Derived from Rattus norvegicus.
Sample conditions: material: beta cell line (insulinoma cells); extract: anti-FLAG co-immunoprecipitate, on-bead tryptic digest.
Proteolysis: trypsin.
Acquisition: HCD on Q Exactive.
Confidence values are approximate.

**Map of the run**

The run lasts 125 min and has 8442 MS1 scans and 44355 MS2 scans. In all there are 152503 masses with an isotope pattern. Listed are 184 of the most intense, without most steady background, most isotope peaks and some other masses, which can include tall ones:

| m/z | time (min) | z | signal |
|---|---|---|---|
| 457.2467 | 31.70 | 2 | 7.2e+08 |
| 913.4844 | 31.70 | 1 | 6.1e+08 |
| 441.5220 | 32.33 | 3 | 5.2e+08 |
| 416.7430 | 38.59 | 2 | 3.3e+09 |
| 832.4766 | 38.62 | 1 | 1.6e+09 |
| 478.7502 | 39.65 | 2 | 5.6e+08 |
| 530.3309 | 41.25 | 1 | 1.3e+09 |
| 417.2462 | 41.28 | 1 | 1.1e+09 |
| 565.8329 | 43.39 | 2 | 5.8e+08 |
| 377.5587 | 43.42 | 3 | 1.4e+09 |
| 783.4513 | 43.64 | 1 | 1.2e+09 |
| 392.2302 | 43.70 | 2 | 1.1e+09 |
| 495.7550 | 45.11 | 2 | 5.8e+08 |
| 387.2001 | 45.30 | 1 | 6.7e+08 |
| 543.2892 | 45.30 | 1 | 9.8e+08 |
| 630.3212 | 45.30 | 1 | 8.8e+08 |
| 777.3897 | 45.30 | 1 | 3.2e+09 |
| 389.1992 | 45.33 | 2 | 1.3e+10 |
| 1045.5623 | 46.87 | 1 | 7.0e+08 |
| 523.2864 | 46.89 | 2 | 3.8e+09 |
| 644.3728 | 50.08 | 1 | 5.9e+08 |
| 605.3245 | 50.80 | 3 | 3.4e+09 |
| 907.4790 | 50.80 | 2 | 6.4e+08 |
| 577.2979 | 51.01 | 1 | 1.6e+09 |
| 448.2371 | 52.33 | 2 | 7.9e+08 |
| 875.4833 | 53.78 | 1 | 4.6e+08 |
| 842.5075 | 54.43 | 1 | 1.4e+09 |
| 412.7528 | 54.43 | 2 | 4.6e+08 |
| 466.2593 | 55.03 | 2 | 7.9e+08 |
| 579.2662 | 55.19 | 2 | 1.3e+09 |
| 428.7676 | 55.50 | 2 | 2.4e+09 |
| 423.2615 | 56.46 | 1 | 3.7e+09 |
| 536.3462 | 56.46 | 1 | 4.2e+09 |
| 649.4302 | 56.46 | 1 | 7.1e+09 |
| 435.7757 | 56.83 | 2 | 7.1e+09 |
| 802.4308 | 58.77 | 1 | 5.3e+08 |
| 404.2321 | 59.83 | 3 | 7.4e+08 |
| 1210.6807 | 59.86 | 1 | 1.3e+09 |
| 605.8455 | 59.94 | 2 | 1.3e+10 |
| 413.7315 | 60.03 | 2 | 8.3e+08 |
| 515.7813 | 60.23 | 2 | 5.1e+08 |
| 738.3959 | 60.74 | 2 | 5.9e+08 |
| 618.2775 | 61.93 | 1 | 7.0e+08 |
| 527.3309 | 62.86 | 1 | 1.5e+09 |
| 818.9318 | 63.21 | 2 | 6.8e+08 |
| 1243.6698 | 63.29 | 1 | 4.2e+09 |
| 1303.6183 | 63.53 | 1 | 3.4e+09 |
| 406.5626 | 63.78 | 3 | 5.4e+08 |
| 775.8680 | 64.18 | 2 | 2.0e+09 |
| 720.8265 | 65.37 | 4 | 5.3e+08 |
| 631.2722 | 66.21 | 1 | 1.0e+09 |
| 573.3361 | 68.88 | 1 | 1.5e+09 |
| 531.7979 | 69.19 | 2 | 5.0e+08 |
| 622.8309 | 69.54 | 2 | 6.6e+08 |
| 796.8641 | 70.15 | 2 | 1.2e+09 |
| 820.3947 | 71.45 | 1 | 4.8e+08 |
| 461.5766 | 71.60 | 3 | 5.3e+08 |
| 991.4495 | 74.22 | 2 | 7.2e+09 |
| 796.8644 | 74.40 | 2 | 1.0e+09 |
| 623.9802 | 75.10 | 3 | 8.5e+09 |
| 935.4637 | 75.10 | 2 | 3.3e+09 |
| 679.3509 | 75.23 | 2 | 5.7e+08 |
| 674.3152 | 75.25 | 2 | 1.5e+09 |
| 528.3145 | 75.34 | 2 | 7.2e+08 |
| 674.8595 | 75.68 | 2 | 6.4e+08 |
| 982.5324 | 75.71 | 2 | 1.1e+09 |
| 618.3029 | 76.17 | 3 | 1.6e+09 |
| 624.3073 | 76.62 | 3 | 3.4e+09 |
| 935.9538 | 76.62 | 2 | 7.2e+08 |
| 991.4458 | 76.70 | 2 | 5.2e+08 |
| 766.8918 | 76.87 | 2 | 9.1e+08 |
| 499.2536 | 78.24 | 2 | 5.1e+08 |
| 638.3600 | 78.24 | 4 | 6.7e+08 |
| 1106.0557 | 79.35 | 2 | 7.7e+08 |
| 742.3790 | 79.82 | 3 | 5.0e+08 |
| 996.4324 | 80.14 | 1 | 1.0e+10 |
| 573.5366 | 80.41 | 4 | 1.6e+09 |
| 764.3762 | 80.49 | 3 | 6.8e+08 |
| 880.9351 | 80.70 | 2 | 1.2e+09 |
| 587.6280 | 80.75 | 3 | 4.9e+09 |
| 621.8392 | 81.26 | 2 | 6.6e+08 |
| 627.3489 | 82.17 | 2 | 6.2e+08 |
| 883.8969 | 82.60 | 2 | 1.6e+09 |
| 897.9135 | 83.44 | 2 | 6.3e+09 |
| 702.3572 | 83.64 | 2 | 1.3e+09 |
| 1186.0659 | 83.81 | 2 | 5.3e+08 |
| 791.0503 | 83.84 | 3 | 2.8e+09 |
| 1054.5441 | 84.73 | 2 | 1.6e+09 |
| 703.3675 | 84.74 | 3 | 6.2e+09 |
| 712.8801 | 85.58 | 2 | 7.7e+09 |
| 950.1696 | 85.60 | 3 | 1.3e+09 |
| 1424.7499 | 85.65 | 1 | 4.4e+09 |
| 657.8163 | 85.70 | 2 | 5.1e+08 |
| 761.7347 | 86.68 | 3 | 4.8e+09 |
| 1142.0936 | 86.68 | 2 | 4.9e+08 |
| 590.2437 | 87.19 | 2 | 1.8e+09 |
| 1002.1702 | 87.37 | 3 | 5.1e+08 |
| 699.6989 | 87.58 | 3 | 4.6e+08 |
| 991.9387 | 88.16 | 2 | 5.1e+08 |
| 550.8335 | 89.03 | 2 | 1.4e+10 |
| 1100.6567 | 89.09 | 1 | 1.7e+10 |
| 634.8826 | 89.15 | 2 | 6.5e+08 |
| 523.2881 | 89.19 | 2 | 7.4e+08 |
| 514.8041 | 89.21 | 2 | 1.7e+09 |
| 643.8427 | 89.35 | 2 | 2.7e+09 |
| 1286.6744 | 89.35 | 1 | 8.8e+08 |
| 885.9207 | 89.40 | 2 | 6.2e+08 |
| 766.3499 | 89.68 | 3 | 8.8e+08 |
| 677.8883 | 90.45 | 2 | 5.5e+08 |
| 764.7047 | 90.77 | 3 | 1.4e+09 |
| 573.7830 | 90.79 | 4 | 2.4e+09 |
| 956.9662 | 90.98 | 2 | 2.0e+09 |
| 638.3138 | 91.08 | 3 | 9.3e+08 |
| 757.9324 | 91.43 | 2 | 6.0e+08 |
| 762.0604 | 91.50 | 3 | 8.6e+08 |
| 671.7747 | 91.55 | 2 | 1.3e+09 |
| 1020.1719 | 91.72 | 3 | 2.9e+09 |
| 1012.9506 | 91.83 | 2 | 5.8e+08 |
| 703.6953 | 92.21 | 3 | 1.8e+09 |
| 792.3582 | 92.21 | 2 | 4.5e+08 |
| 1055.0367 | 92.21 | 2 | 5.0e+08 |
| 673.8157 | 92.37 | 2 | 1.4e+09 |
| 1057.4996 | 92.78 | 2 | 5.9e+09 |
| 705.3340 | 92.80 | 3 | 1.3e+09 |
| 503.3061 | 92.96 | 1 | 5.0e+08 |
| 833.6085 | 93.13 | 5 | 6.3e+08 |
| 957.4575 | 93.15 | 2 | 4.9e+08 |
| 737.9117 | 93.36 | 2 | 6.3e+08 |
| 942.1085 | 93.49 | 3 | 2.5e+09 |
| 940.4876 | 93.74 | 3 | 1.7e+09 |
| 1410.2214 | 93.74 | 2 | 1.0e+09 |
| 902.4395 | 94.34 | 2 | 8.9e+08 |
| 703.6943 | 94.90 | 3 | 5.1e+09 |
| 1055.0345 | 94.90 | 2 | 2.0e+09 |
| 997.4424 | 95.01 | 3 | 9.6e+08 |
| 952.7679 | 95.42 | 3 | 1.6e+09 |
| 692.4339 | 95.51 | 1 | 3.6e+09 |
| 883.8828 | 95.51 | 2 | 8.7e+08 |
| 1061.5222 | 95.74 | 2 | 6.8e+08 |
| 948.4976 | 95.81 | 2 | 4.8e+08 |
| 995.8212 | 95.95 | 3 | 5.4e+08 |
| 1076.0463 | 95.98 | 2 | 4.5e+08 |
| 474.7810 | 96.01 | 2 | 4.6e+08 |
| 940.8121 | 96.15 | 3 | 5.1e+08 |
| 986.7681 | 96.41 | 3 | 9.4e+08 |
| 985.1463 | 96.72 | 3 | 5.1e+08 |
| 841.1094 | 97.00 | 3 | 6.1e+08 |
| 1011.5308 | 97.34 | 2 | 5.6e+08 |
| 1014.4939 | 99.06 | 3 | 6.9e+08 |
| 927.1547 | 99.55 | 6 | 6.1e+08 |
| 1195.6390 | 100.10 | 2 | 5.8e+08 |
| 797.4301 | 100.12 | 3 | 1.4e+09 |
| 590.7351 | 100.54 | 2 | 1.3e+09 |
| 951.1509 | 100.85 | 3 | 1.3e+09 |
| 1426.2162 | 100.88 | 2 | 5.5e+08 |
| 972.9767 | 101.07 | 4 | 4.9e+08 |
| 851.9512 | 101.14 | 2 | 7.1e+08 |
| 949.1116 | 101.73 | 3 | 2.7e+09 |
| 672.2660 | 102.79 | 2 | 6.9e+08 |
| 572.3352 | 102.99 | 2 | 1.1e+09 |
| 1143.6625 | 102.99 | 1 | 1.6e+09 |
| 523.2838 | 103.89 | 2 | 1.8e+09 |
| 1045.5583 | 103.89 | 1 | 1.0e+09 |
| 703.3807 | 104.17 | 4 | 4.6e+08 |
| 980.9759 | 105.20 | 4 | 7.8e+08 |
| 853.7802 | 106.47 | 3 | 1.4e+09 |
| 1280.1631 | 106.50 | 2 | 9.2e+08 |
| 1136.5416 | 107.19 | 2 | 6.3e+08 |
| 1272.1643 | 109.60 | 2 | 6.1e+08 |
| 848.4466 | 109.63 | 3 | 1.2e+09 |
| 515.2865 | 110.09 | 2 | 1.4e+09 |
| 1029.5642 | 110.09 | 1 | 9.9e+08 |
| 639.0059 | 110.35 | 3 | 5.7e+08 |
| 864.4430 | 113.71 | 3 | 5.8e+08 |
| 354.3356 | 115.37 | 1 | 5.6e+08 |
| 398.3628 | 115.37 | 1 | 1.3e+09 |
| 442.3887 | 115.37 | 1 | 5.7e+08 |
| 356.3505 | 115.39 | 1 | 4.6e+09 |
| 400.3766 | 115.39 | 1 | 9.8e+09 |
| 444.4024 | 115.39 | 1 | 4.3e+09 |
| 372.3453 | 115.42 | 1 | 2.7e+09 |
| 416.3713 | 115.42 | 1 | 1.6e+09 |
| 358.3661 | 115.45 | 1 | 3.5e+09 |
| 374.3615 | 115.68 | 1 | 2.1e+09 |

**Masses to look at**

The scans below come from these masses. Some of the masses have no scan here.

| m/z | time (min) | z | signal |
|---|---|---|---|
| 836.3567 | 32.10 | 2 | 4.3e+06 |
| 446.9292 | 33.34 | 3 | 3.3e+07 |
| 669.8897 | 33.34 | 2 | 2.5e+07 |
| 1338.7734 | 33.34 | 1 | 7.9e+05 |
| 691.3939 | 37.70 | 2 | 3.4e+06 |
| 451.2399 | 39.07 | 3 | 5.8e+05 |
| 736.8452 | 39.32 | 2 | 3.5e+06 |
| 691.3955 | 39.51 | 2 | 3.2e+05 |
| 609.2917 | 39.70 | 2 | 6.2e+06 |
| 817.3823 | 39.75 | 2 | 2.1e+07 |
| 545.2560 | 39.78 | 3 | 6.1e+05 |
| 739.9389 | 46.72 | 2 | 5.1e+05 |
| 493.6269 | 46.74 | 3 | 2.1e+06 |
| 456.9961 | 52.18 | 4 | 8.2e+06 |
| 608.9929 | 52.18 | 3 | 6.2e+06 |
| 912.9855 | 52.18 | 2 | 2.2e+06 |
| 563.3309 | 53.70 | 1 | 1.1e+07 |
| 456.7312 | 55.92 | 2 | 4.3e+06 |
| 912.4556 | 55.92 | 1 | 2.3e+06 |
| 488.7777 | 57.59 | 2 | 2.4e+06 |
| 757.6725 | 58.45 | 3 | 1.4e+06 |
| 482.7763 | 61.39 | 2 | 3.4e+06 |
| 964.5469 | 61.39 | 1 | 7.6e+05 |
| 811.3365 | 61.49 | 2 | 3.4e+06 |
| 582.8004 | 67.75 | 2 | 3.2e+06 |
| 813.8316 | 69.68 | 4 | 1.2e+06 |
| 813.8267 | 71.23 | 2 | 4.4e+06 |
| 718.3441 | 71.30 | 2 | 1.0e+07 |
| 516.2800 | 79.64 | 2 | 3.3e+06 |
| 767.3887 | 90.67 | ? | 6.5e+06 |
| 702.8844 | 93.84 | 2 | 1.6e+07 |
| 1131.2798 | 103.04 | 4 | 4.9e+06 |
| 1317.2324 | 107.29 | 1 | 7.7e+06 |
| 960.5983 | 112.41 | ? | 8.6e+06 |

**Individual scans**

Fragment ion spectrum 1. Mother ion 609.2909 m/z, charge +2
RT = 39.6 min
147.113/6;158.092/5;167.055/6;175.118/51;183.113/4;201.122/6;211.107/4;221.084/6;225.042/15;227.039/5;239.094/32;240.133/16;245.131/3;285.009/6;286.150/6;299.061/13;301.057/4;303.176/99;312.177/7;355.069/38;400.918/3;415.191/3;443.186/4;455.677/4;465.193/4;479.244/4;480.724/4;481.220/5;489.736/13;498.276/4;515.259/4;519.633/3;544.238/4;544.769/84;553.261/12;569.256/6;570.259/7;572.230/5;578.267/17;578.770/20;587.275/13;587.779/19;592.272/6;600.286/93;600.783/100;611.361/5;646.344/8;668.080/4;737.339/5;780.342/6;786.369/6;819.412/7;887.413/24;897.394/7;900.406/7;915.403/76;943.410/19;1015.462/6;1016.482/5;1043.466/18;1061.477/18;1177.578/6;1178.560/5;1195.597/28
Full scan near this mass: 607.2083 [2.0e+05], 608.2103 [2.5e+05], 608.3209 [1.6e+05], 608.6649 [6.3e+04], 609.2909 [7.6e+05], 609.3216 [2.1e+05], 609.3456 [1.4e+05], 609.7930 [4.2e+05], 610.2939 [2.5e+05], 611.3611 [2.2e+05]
Ion assignments: no ion series assigned
Best match: unknown

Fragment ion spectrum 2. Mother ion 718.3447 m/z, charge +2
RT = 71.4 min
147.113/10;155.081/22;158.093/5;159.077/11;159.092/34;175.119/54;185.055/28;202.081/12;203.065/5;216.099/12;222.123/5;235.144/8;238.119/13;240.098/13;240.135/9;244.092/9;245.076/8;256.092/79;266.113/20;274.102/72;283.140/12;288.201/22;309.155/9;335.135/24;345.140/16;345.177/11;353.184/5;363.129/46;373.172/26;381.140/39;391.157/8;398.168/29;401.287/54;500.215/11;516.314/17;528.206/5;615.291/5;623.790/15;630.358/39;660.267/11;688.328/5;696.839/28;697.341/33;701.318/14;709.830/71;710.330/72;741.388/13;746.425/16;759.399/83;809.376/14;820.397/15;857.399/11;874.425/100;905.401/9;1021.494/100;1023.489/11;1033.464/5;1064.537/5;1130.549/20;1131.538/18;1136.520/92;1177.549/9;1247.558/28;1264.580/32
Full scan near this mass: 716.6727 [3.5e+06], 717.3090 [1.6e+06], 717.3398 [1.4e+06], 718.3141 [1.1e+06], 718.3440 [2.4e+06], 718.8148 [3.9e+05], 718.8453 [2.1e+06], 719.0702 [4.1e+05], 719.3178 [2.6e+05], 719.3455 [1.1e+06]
Ion assignments: y1-NH3 158.09, y1 175.12, internal QD-CO 216.10, internal QD 244.09, internal DE 245.08, b2-NH3 283.14, y2 288.20, b3-NH3 398.17, y3 401.29, y4 516.31, y10-H2O 2+ 623.79, y5 630.36, b5-NH3 660.27, precursor-NH3 2+ 709.83, precursor-NH3 2+ isotope 710.33, y6-H2O 741.39, y6 759.40, y7-NH3 857.40, y7 874.43, y8 1021.49, y9 1136.52, y10-NH3 1247.56, y10 1264.58
Best match: [Carbamyl]-KQDFDENDILR (confidence 90%)

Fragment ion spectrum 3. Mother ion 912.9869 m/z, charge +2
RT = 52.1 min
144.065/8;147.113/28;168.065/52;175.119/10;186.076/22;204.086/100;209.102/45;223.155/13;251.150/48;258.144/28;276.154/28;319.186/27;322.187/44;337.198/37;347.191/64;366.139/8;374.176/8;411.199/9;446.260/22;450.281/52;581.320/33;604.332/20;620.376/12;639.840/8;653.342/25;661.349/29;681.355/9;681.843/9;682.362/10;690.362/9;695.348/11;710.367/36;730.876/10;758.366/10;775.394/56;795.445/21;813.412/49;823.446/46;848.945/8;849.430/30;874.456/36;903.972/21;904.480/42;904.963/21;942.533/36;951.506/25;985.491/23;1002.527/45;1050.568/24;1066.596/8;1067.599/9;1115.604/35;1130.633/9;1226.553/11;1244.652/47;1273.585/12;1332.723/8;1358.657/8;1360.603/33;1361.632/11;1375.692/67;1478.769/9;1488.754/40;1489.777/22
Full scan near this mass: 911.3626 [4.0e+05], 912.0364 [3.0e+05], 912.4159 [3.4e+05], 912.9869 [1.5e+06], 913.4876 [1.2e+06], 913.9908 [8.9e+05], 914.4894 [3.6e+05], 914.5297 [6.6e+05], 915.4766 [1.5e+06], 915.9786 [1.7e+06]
Ion assignments: y1 147.11, internal AH 209.10, internal HL-CO 223.16, internal HL 251.15, y2-H2O 258.14, y2 276.15, b3-H2O 319.19, internal AHL 322.19, b3 337.20, y3 347.19, internal LME 374.18, y4 446.26, b4 450.28, b5 581.32, y6 604.33, b12 2+ 639.84, y7 661.35, b13-H2O 2+ 681.36, b13-NH3 2+ 681.84, b13 2+ 690.36, b6 710.37, b14-H2O 2+ 730.88, y8-NH3 758.37, y8 775.39, y15 2+ 813.41, b7 823.45, y16 2+ 848.95, y9 874.46, precursor-H2O 2+ 903.97, precursor-NH3 2+ 904.48, b8 951.51, y10-NH3 985.49, y10 1002.53, b9 1050.57, y11 1115.60, y12 1244.65, y13-NH3 1358.66, y13 1375.69, b14 1478.77, y14 1488.75
Best match: KAHLMEIQVNGGTVAEK (confidence 99%)

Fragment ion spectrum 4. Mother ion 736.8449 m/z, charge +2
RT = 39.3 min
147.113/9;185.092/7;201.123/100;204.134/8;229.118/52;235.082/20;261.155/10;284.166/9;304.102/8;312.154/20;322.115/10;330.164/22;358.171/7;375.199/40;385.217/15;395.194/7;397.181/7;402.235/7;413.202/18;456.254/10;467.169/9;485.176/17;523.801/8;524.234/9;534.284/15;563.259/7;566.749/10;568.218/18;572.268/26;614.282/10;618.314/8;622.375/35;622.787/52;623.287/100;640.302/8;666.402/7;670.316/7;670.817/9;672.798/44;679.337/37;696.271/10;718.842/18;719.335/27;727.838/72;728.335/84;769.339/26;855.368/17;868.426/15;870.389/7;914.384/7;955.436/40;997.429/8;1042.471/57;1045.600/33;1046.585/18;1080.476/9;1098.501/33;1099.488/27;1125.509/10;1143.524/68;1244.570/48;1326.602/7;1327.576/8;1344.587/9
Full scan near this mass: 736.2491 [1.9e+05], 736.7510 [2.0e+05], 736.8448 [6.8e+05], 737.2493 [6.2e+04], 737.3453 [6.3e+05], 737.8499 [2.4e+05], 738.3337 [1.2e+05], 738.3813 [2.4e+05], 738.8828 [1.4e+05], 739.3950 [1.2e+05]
Ion assignments: y1 147.11, a2 201.12, y2 204.13, b2 229.12, y3 261.16, b3-H2O 312.15, b3 330.16, y4-NH3 358.17, y4 375.20, b4-H2O 413.20, y11-H2O 2+ 563.26, y11 2+ 572.27, y12-NH3 2+ 614.28, y6 618.31, y12 2+ 622.79, y13-H2O 2+ 670.32, y13-NH3 2+ 670.82, y13 2+ 679.34, precursor-H2O 2+ 727.84, precursor-NH3 2+ 728.34, y7 769.34, b8 855.37, y8 868.43, y9 955.44, y10 1042.47, b10-H2O 1080.48, b10 1098.50, y11-H2O 1125.51, y11 1143.52, y12 1244.57, b13 1326.60
Best match: DLTTSSVEKDNGGK with a sodium ion in place of a proton (+21.982 Da); the site is not settled (confidence 90%)

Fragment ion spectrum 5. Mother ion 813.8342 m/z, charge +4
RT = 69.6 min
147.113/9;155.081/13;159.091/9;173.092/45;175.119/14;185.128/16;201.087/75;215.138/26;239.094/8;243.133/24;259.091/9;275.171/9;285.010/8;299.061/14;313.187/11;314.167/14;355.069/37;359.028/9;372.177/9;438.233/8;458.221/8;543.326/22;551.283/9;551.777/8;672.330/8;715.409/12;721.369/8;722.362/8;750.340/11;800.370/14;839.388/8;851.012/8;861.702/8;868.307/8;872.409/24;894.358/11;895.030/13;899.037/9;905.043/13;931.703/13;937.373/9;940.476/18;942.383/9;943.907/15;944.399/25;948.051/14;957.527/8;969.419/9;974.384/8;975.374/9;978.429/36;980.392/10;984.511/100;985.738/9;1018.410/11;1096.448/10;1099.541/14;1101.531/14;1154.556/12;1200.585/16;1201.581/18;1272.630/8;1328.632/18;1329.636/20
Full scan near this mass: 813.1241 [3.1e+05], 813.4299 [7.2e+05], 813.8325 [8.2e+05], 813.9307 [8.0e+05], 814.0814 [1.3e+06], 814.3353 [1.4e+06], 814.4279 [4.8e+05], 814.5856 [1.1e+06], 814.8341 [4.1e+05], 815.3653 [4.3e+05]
Ion assignments: y1 147.11, a2 173.09, b2 201.09, y2 275.17, b3 314.17, internal ELE 372.18, y3 438.23, y9 2+ 551.28, y5 672.33, y7 872.41, y22 3+ 894.36, y23 3+ 937.37, y17-H3PO4 2+ 978.43, y24 3+ 980.39, y17-H2O 2+ 1018.41
Best match: AELEEMEETHPS[Phospho]DEEGEETKAESFYQK (confidence 70%) or AELEEMEETHPSDEEGEET[Phospho]KAESFYQK (confidence 5%)

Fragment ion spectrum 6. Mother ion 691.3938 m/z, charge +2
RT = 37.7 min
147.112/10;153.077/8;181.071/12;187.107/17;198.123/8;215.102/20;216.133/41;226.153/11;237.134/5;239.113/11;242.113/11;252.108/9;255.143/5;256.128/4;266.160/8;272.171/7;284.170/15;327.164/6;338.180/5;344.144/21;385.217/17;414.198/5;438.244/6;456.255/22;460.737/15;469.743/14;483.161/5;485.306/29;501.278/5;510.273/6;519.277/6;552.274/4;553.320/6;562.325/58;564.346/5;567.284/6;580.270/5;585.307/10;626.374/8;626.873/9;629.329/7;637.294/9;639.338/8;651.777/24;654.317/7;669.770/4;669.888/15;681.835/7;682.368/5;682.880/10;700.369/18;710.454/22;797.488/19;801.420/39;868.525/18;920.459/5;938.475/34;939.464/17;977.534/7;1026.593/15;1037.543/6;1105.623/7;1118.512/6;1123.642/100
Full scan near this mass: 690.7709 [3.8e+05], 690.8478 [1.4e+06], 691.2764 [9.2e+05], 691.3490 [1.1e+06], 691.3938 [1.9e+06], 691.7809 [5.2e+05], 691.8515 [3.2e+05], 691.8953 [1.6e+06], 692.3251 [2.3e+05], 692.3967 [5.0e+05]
Ion assignments: y1 147.11, b2-NH3 242.11, internal PSA 256.13, internal PSAA 327.16, b3-H2O 338.18, internal PSAAS 414.20, y5 485.31, y12-H2O 2+ 553.32, y12 2+ 562.33, internal PKPGAL 564.35, b6-H2O 567.28, y13 2+ 626.37, y13 2+ isotope 626.87, b7-H2O 654.32, precursor-NH3 2+ 682.88, y7 710.45, y8 797.49, y9 868.53, y11 1026.59, y12-H2O 1105.62, y12 1123.64
Best match: [Carbamyl]-SKPSAASPKPGALK (confidence 80%)

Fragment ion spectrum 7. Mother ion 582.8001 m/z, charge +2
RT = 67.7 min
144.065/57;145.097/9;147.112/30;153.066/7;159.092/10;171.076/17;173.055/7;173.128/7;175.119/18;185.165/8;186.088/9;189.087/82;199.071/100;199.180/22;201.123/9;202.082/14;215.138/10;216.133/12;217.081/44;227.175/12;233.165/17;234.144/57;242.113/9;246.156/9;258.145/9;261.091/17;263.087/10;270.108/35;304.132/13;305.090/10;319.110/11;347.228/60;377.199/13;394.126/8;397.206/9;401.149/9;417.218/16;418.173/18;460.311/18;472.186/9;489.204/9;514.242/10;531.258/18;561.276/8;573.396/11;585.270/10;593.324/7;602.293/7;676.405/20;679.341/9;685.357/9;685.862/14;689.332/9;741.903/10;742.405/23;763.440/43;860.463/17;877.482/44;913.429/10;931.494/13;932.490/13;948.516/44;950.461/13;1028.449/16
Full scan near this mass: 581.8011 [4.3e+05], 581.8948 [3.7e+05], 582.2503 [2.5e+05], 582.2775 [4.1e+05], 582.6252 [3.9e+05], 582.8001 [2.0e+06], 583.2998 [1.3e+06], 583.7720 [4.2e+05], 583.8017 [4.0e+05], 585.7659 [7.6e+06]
Ion assignments: y1 147.11, internal IS-CO 173.13, internal AN 186.09, a2 189.09, b2-H2O 199.07, internal LI-CO 199.18, internal IS 201.12, internal NS 202.08, y2-H2O 216.13, b2 217.08, internal LI 227.18, y2 234.14, b3-H2O 270.11, internal SCL 304.13, internal NSC 305.09, y3 347.23, internal SCLI 417.22, internal NSCL 418.17, y4 460.31, y5 573.40, y6 676.41, y7 763.44, y8 877.48, y9-NH3 931.49, y9-NH3 isotope 932.49, y9 948.52
Best match: DTANSCLIISK (confidence 99%)

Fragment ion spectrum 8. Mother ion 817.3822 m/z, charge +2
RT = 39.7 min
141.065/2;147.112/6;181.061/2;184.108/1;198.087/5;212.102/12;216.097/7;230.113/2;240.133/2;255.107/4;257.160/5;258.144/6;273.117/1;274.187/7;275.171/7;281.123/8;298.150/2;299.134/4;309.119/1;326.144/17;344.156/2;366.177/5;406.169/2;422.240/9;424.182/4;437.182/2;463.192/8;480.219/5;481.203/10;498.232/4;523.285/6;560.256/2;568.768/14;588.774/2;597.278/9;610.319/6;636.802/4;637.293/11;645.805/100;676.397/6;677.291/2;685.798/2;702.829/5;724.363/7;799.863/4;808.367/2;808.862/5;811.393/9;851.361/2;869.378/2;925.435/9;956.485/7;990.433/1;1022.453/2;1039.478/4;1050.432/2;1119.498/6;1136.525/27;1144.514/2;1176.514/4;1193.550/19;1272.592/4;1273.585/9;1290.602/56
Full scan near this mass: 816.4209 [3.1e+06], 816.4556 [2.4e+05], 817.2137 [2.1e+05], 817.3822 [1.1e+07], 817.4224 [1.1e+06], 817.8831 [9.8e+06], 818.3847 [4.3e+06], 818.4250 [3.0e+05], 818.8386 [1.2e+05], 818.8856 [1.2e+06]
Ion assignments: y1 147.11, internal TN-H2O 198.09, b3-H2O 212.10, internal TN 216.10, b3 230.11, internal GTN-H2O 255.11, y2-H2O 257.16, y2-NH3 258.14, internal GTN 273.12, y2 275.17, b4-H2O 326.14, b4 344.16, internal NPGP 366.18, y3 422.24, b5-NH3 424.18, b6-H2O 480.22, b6-NH3 481.20, b6 498.23, y4 523.29, y10-NH3 2+ 560.26, y10 2+ 568.77, y11 2+ 597.28, y5 610.32, y12-H2O 2+ 636.80, y12-NH3 2+ 637.29, y12 2+ 645.81, y13 2+ 702.83, y6 724.36, precursor-H2O 2+ 808.37, precursor-NH3 2+ 808.86, y7 811.39, y8 925.44, y9-NH3 1022.45, y9 1039.48, y10-NH3 1119.50, y10 1136.53, y11-NH3 1176.51, y11 1193.55, y12-H2O 1272.59, y12-NH3 1273.59, y12 1290.60
Best match: AGTNPGPNNSNSTFQK (confidence 99%)

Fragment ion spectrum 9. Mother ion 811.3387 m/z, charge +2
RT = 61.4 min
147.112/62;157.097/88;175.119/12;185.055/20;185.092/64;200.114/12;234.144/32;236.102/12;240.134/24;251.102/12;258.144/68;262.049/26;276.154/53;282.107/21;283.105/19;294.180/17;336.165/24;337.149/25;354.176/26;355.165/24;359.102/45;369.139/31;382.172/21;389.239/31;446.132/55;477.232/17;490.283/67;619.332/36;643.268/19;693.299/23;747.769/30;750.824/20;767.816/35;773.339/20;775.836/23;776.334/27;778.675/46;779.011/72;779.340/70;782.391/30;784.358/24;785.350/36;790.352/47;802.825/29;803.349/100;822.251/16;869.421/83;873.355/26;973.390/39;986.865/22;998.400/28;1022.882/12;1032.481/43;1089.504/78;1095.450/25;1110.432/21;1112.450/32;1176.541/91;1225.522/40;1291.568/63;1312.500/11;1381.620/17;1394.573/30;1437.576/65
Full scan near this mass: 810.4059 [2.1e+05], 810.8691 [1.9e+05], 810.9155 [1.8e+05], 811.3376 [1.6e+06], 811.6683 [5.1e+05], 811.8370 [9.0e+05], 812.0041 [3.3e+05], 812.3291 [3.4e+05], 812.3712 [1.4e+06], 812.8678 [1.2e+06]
Ion assignments: no ion series assigned
Best match: unassigned

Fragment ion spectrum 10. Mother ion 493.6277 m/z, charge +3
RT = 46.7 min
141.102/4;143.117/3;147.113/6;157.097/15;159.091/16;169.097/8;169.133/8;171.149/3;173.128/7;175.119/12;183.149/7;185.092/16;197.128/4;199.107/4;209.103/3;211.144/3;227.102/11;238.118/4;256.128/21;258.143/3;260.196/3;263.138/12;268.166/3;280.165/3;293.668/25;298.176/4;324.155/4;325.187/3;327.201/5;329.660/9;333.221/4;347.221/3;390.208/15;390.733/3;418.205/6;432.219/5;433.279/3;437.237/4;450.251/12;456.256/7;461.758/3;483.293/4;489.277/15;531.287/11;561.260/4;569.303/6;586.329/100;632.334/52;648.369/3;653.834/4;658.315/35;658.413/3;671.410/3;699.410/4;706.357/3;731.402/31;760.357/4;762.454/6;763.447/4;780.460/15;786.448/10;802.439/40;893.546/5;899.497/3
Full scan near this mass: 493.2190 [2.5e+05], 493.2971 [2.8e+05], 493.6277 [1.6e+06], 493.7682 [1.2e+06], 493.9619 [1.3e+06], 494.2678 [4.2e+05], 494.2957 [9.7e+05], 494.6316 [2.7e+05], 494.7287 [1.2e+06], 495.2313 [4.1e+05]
Ion assignments: y1 175.12, internal PLS-H2O 280.17, y5 2+ 293.67, internal PLS 298.18, internal PEP 324.16, internal PVQ 325.19, b6 2+ 347.22, y3 390.21, b7 2+ 390.73, internal PEPL 437.24, b4 483.29, y4 489.28, y5-NH3 569.30, y5 586.33, y6 699.41, b7-H2O 762.45, b7 780.46, y7 786.45, b8 893.55
Best match: KKPEPLSIPVQSR (confidence 99%)

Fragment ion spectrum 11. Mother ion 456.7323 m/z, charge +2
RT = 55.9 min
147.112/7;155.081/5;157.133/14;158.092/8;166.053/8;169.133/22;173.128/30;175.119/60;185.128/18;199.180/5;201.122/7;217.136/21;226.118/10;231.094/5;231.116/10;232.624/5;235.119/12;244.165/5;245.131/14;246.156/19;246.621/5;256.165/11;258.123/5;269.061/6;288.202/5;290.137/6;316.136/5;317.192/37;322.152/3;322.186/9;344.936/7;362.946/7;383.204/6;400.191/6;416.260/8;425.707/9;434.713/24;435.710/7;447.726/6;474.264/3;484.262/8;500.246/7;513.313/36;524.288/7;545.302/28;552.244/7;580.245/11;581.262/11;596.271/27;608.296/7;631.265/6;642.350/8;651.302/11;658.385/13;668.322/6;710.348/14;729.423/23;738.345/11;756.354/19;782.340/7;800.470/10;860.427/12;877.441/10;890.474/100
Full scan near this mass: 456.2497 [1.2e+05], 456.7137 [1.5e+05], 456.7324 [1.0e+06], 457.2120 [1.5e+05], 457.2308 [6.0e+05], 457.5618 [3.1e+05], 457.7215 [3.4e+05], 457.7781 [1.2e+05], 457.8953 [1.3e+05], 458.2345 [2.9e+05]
Ion assignments: y1-NH3 158.09, y1 175.12, a2 217.14, b2 245.13, y2 246.16, y3 317.19, y7 2+ 400.19, precursor-H2O 2+ 447.73, b5 596.27, y6-NH3 651.30, a7 710.35, b7 738.35, y7-NH3 782.34
Best match: LMITDAAR plus a sodium ion in place of a proton (+21.982 Da), site not determined (confidence 90%)

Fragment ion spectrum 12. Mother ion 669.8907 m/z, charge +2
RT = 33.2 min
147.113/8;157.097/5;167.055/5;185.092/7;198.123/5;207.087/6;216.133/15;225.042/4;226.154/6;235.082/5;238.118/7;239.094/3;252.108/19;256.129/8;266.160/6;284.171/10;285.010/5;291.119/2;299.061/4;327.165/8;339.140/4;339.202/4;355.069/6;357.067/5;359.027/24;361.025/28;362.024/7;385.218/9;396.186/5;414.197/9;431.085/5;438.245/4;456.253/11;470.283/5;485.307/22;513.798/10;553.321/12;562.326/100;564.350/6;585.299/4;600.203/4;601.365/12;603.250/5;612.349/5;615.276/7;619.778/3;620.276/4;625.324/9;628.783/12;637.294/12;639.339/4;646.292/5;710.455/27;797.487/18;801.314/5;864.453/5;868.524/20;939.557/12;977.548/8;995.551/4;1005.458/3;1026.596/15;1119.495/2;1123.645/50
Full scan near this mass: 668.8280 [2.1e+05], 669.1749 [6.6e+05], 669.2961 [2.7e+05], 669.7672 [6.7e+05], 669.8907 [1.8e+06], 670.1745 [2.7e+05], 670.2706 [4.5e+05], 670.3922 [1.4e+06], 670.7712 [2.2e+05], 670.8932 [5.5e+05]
Ion assignments: y1 147.11, internal PS-CO 157.10, internal PS 185.09, b2-H2O 198.12, b2 216.13, internal KP 226.15, internal PSA-H2O 238.12, internal PSA 256.13, internal PSAA 327.17, internal PGAL 339.20, internal PSAAS 414.20, y10 2+ 470.28, y5 485.31, y11 2+ 513.80, y12-H2O 2+ 553.32, y12 2+ 562.33, internal PKPGAL 564.35, y7 710.46, y8 797.49, y9 868.52, y10 939.56, y11 1026.60, y12 1123.65
Best match: SKPSAASPKPGALK (confidence 99%)

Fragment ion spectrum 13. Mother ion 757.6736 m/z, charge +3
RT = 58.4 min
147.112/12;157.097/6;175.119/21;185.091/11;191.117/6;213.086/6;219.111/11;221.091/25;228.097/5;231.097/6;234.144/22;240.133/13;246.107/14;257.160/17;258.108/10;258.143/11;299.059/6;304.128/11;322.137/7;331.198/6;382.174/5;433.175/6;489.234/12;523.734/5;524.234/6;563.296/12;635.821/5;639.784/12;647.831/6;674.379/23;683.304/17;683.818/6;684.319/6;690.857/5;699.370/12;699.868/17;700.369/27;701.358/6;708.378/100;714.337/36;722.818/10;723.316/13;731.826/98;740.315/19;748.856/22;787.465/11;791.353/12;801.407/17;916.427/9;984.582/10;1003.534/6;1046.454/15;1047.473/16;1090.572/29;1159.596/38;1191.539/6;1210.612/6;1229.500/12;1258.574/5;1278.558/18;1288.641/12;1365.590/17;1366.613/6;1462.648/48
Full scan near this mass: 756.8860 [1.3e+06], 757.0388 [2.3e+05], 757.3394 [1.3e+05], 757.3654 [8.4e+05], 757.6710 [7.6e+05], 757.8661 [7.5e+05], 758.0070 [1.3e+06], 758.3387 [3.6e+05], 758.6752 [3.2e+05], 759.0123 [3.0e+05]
Ion assignments: y1 147.11, internal PS-CO 157.10, internal PS 185.09, internal TE-H2O 213.09, b2 221.09, internal TSG-H2O 228.10, internal TE 231.10, y2 234.14, internal SGI-H2O 240.13, internal TSG 246.11, internal SGI 258.14, b3-H2O 304.13, b3 322.14, b4-H2O 433.18, y9 2+ 524.23, y5 563.30, y12 2+ 639.78, y13 2+ 683.30, y14-H2O 2+ 722.82, y14-NH3 2+ 723.32, y14 2+ 731.83, b8-H2O 791.35, y7 801.41, y8 916.43, y9 1047.47, y11 1191.54, y12 1278.56, y13 1365.59, y14 1462.65
Best match: YGTETSGIPSSGSMDTHSLESK (confidence 99%)

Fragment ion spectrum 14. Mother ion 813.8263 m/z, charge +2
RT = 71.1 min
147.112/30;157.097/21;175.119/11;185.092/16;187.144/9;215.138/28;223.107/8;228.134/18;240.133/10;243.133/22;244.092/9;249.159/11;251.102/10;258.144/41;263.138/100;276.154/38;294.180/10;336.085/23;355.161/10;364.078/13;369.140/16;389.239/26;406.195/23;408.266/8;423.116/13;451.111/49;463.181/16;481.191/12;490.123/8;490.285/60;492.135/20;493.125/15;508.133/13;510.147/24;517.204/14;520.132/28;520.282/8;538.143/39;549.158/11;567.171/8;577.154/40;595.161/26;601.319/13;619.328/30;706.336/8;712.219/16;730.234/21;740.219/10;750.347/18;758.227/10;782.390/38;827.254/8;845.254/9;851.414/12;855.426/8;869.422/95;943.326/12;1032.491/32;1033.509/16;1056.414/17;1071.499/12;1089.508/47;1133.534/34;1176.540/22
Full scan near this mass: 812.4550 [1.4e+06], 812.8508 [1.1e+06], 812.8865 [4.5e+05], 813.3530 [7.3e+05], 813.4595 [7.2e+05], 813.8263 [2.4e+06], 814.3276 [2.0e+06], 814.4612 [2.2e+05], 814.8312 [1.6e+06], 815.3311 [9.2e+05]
Ion assignments: y1 147.11, a2 157.10, b2 185.09, internal TI-CO 187.14, internal TI 215.14, internal YS-CO 223.11, internal IE 243.13, internal YS 251.10, y2-H2O 258.14, y2 276.15, b3 336.09, internal PC[Trioxidation]D 364.08, y3 389.24, a4 423.12, b4 451.11, internal SYET 481.19, y4 490.29, internal PC[Trioxidation]DSG 508.13, a5 510.15, b5-H2O 520.13, b5 538.14, a6 567.17, b6-H2O 577.15, b6 595.16, y5-H2O 601.32, y5 619.33, a7 730.23, b7-H2O 740.22, b7 758.23, y6 782.39, b8-H2O 827.25, b8 845.25, y7-H2O 851.41, y7 869.42, y8 1032.49, y9-H2O 1071.50, y9 1089.51, y10 1176.54
Best match: SPC[Trioxidation]DSGYSYETIEK (confidence 90%)

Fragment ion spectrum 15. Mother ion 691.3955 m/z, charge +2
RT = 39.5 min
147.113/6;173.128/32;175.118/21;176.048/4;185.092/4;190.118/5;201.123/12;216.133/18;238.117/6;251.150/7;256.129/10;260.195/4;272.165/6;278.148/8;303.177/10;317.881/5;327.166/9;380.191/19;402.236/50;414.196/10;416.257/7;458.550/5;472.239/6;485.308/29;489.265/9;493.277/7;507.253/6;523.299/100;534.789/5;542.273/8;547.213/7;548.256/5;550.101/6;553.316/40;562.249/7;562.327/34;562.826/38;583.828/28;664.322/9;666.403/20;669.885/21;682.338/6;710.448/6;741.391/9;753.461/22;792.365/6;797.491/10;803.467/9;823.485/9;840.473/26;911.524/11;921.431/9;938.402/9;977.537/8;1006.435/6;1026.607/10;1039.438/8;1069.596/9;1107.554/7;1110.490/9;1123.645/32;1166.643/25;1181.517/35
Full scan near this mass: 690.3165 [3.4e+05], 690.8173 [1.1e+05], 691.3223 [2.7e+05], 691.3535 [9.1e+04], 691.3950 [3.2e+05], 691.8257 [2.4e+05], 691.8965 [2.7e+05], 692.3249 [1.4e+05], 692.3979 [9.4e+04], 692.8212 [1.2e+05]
Against scan 12, the neutral mass is about 43.01 Da heavier. The peaks in common include scan 12's b2, y1 and y5. Moved by the same mass, divided by the ion's charge: scan 12's y7 to 753.46, y9 to 911.52, y11 to 1069.60, y12 to 1166.64, y12 2+ to 583.83.
Ion assignments: y1 147.11, b2 216.13, y2 260.20, y5 485.31, y12 2+ 583.83, y7 753.46, y9 911.52, y11 1069.60, y12 1166.64
Best match: SKPSAASPK[Carbamyl]PGALK (confidence 85%)

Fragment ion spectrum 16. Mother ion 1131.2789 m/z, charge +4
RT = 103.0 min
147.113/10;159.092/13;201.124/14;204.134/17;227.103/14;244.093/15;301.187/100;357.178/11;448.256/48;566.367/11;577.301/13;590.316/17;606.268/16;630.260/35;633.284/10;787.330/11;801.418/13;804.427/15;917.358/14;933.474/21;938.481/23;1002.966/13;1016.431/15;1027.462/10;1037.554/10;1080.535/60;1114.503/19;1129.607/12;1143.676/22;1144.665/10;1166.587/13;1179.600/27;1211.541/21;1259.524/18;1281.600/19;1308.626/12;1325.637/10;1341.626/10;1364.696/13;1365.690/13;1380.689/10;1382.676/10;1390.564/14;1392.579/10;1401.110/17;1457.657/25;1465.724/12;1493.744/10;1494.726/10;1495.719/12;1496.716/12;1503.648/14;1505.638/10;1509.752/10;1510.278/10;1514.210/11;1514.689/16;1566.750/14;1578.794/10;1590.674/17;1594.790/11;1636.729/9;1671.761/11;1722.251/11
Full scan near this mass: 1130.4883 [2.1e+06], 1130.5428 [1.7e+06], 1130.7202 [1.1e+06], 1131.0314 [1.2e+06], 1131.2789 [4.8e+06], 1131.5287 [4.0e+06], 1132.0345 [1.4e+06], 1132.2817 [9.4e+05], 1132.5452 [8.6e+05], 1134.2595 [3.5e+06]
Ion assignments: y1 147.11, internal LS 201.12, y2 204.13, internal PE 227.10, internal QD 244.09, y3 301.19, internal IEN 357.18, y4 448.26, y5 577.30, y10 2+ 590.32, b10 2+ 630.26, b13-NH3 2+ 787.33, y7 804.43, b7 917.36, y8 933.47, b8 1016.43, y9 1080.54, b29 3+ 1114.50, y10 1179.60, b10 1259.52, y12 1364.70, y12 isotope 1365.69, b11 1390.56, b24-NH3 2+ 1392.58, b24 2+ 1401.11, b25 2+ 1457.66, y26 2+ 1465.72, y13 1493.74, b12 1503.65, b26 2+ 1514.21, b13 1590.67
Best match: YPQEHMMVQDMLSPSPMERPEATDIIENAVFENLEFPGK as its M+2 isotope (confidence 85%) or YPQEHMMVQDMLSPSPMERPEATDIIEN[Deamidated]AVFENLEFPGK as its M+1 isotope (confidence 15%)

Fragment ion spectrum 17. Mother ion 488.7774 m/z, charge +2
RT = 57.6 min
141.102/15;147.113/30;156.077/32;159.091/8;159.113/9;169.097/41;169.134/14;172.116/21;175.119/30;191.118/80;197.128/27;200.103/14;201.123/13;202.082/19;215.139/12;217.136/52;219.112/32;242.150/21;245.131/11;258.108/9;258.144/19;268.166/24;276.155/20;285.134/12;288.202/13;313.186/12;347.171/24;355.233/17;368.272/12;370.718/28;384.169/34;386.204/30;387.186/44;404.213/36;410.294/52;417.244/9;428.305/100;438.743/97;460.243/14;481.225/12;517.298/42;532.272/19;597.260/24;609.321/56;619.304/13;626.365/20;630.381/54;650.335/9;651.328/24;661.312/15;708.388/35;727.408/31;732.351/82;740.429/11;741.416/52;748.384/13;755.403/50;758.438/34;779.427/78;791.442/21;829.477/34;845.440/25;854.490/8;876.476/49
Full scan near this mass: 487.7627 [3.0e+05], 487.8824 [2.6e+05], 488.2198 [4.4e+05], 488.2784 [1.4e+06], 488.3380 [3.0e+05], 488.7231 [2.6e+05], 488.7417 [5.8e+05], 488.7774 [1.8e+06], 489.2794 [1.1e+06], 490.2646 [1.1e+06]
Ion assignments: y1 147.11, a2 191.12, b2 219.11, y2-H2O 258.14, y2 276.16, internal AQL 313.19, b3 347.17, internal QLI 355.23, y6-H2O 2+ 370.72, y3-H2O 386.20, y3-NH3 387.19, y3 404.21, y4 517.30, y5 630.38, y6-H2O 740.43, y6-NH3 741.42, y6 758.44, y7 829.48
Best match: FAQLIQEK (confidence 99%)
Probable second peptide in the scan: MLAEDELR (2+), giving y1 175.12, b2 245.13, y2 288.20, y3 417.24, y4 532.27, y5 661.31, y6 732.35, y7 845.44

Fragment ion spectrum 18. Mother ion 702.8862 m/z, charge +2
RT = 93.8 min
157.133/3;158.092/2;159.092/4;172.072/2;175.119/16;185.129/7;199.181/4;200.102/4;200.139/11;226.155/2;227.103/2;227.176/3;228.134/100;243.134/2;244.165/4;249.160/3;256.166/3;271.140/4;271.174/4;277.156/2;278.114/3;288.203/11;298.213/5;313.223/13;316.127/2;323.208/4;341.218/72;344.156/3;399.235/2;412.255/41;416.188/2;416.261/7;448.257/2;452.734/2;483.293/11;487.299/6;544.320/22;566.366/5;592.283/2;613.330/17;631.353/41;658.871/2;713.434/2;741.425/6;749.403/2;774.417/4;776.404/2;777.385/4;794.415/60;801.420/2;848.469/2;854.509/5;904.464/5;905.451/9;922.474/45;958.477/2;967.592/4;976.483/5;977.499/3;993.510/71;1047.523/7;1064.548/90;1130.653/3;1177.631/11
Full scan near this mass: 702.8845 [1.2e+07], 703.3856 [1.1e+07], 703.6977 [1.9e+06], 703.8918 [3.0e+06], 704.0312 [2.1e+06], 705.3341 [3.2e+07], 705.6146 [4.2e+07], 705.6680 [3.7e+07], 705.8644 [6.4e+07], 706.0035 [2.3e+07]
Ion assignments: internal IA-CO 157.13, y1-NH3 158.09, y1 175.12, internal IA 185.13, internal LI-CO 199.18, internal AQ 200.10, a2 200.14, internal LI 227.18, b2 228.13, internal IAA 256.17, internal AAQ 271.14, y2-NH3 271.17, y2 288.20, internal LIA 298.21, a3 313.22, b3-H2O 323.21, b3 341.22, internal SGAQ 344.16, y3-NH3 399.24, b4 412.26, y3 416.26, y8-H2O 2+ 452.73, b5 483.29, y4 487.30, y5 544.32, y6 631.35, b7 774.42, y7-H2O 776.40, y7-NH3 777.39, y7 794.42, y8-H2O 904.46, y8-NH3 905.45, y8 922.47, y9-NH3 976.48, y9 993.51, y10-NH3 1047.52, y10 1064.55, y11 1177.63
Best match: [Carbamyl]-ALIAAQYSGAQIR (confidence 90%)

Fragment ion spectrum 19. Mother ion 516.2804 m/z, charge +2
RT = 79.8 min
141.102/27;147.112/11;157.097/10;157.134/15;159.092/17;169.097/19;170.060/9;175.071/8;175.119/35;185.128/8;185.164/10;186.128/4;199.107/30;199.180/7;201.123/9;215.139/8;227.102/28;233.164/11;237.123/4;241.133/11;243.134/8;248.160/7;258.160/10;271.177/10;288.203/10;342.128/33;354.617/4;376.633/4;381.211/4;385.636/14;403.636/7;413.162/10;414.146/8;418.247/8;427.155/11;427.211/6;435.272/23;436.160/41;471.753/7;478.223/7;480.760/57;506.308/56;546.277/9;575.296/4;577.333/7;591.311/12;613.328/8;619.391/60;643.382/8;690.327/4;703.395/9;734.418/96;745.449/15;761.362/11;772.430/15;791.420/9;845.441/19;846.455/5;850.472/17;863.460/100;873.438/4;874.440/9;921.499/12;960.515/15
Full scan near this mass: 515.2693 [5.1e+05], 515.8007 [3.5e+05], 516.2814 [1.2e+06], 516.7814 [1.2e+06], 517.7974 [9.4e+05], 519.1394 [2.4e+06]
Ion assignments: a2 141.10, internal LA-CO 157.13, b2 169.10, y1 175.12, internal LA 185.13, internal PE-CO 199.11, internal PE 227.10, y2-NH3 271.18, y2 288.20, internal PED 342.13, b4 413.16, y3-NH3 418.25, y3 435.27, y8-H2O 2+ 471.75, y8 2+ 480.76, y4 506.31, y5 619.39, y6 734.42, y7 863.46, y8 960.52
Best match: APEDLAFLR (confidence 99%)

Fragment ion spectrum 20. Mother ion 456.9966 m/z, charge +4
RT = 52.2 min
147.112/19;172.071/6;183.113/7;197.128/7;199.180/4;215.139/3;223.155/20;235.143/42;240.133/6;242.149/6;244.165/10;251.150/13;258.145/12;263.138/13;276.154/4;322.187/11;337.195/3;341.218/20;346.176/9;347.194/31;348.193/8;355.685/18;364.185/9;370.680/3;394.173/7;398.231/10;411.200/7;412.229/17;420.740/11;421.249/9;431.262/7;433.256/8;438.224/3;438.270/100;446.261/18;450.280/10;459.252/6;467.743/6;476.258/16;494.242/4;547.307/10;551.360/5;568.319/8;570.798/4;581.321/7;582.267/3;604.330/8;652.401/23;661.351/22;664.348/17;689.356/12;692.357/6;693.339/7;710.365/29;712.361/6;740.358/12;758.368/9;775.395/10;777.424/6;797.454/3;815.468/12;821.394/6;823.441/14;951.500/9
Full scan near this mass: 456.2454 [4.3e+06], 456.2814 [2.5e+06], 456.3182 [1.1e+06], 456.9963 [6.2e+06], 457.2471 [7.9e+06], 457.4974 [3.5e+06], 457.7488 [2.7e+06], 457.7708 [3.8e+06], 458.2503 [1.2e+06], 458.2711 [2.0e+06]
Same neutral mass as scan 3, in a different charge state and at about the same time. The peaks in common include scan 3's b8, y1, y2, y3, y4, y6, y7 and y8.
Ion assignments: y1 147.11, b2-NH3 183.11, y2-H2O 258.15, y2 276.15, internal AHL 322.19, b3 337.20, internal IQV 341.22, y3 347.19, b6 2+ 355.69, b7 2+ 412.23, b4-NH3 433.26, y4 446.26, b4 450.28, b8-NH3 2+ 467.74, b8 2+ 476.26, y5 547.31, b5 581.32, y6 604.33, y7 661.35, b6-H2O 692.36, b6-NH3 693.34, b6 710.37, y8-NH3 758.37, y8 775.40, b7 823.44, b8 951.50
Best match: KAHLMEIQVNGGTVAEK (confidence 99%)

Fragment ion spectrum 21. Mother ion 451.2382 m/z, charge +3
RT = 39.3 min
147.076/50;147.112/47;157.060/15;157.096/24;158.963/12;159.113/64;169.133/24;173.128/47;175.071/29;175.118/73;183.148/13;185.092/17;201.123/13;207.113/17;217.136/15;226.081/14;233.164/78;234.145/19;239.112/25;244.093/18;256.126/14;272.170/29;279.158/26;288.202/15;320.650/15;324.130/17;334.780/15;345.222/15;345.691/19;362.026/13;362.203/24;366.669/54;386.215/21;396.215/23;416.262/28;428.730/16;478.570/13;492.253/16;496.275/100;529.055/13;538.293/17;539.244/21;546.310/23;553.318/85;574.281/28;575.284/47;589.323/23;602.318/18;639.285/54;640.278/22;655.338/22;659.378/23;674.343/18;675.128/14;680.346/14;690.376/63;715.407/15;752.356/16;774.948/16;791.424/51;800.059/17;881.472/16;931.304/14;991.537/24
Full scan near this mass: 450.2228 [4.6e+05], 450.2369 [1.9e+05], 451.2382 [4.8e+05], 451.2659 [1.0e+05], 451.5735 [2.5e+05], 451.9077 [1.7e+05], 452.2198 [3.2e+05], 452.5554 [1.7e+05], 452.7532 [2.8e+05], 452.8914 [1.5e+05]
Ion assignments: a2 147.08, b2-H2O 157.06, b2 175.07, y1 175.12, b3-H2O 244.09, y2 288.20, y3 345.22, y6 2+ 345.69, y7 2+ 396.22, y4 416.26, y9 2+ 496.28, y5 553.32, y11 2+ 589.32, y6 690.38, y7 791.42, y9 991.54
Best match: SSSVSLTHHAGLR (confidence 90%)

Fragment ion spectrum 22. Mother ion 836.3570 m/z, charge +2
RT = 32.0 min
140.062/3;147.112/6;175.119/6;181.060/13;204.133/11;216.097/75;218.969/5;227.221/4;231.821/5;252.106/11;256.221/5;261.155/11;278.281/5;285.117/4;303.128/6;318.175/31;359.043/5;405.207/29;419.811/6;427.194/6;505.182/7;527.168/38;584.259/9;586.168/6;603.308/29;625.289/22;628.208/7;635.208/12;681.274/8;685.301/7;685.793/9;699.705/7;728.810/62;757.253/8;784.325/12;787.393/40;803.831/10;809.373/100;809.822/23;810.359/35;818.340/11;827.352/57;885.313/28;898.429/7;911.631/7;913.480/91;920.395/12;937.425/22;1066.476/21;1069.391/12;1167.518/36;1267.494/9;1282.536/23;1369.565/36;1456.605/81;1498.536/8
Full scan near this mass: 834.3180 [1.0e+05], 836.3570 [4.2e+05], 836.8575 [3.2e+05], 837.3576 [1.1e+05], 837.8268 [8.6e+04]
Ion assignments: y1 147.11, y2 204.13, b2 216.10, y3 261.16, b3-H2O 285.12, b3 303.13, y4 318.18, y5 405.21, b5 505.18, y12 2+ 584.26, y7 603.31, y14 2+ 685.30, y15 2+ 728.81, b7 757.25, y16-NH3 2+ 784.33, y9 787.39, precursor-H2O 2+ 827.35, b8 885.31, y10-NH3 898.43, y11 1066.48, b10 1069.39, y12 1167.52, b12 1267.49, y13 1282.54, y14 1369.57, y15 1456.61
Best match: SQSSDTEQPSPTSGGGK and a sodium ion in place of a proton (+21.982 Da), position not fixed by the fragments (confidence 90%)

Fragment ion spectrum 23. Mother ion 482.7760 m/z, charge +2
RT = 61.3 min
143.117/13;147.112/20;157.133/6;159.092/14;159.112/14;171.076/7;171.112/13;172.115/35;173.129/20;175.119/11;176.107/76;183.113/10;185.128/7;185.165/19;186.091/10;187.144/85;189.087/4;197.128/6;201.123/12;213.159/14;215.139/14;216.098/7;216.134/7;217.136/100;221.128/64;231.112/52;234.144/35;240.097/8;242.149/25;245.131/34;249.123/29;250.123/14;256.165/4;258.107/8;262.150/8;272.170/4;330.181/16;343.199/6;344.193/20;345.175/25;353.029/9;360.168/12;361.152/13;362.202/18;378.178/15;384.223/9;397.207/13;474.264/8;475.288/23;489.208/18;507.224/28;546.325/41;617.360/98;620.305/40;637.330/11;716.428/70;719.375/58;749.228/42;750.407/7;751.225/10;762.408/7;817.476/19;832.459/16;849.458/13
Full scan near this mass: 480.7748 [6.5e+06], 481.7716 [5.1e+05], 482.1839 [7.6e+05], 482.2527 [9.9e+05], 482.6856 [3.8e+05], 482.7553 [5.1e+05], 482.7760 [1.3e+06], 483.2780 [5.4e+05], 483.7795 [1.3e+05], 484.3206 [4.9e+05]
Ion assignments: y1 147.11, y2-H2O 216.13, a2 221.13, b2-H2O 231.11, y2 234.14, internal VAA 242.15, b2 249.12, internal AAL 256.17, b3-H2O 330.18, internal TVAA 343.20, y3-H2O 344.19, y3-NH3 345.18, y3 362.20, internal AALQ 384.22, precursor-NH3 2+ 474.26, y4 475.29, y5 546.33, y6 617.36, y7 716.43, y8 817.48
Best match: FTVAALQSK (confidence 99%)

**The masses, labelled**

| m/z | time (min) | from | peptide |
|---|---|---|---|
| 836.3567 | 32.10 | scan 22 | SQSSDTEQPSPTSGGGK + a sodium ion in place of a proton (+21.982 Da) (site open) |
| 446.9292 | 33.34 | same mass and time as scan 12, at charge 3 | SKPSAASPKPGALK |
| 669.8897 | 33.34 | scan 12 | SKPSAASPKPGALK |
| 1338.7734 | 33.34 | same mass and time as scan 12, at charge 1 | SKPSAASPKPGALK |
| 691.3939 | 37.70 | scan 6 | [Carbamyl]-SKPSAASPKPGALK (uncertain) |
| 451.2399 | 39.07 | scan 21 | SSSVSLTHHAGLR |
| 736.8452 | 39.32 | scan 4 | DLTTSSVEKDNGGK and a sodium ion in place of a proton (+21.982 Da), position not fixed by the fragments |
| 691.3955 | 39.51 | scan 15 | SKPSAASPK[Carbamyl]PGALK |
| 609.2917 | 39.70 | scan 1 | no label |
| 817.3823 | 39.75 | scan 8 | AGTNPGPNNSNSTFQK |
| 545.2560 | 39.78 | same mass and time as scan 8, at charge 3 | AGTNPGPNNSNSTFQK |
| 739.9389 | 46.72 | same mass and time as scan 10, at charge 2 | KKPEPLSIPVQSR |
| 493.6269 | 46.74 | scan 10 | KKPEPLSIPVQSR |
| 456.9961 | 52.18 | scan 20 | KAHLMEIQVNGGTVAEK |
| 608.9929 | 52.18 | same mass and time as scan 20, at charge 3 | KAHLMEIQVNGGTVAEK |
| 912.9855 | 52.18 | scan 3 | KAHLMEIQVNGGTVAEK |
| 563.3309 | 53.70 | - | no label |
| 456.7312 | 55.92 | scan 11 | LMITDAAR, carrying a sodium ion in place of a proton (+21.982 Da) at an undetermined site |
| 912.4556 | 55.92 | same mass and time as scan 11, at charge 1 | LMITDAAR and a sodium ion in place of a proton (+21.982 Da), position not fixed by the fragments |
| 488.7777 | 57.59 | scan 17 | FAQLIQEK |
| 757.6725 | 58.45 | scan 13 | YGTETSGIPSSGSMDTHSLESK |
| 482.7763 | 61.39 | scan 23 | FTVAALQSK |
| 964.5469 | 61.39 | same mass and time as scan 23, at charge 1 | FTVAALQSK |
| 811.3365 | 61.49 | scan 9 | no label |
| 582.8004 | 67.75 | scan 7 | DTANSCLIISK |
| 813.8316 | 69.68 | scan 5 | AELEEMEETHPS[Phospho]DEEGEETKAESFYQK (uncertain) |
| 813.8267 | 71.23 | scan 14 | SPC[Trioxidation]DSGYSYETIEK |
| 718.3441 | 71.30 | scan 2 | [Carbamyl]-KQDFDENDILR |
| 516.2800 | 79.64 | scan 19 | APEDLAFLR |
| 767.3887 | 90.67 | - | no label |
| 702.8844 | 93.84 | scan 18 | [Carbamyl]-ALIAAQYSGAQIR |
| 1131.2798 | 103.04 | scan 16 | YPQEHMMVQDMLSPSPMERPEATDIIENAVFENLEFPGK as its M+2 isotope |
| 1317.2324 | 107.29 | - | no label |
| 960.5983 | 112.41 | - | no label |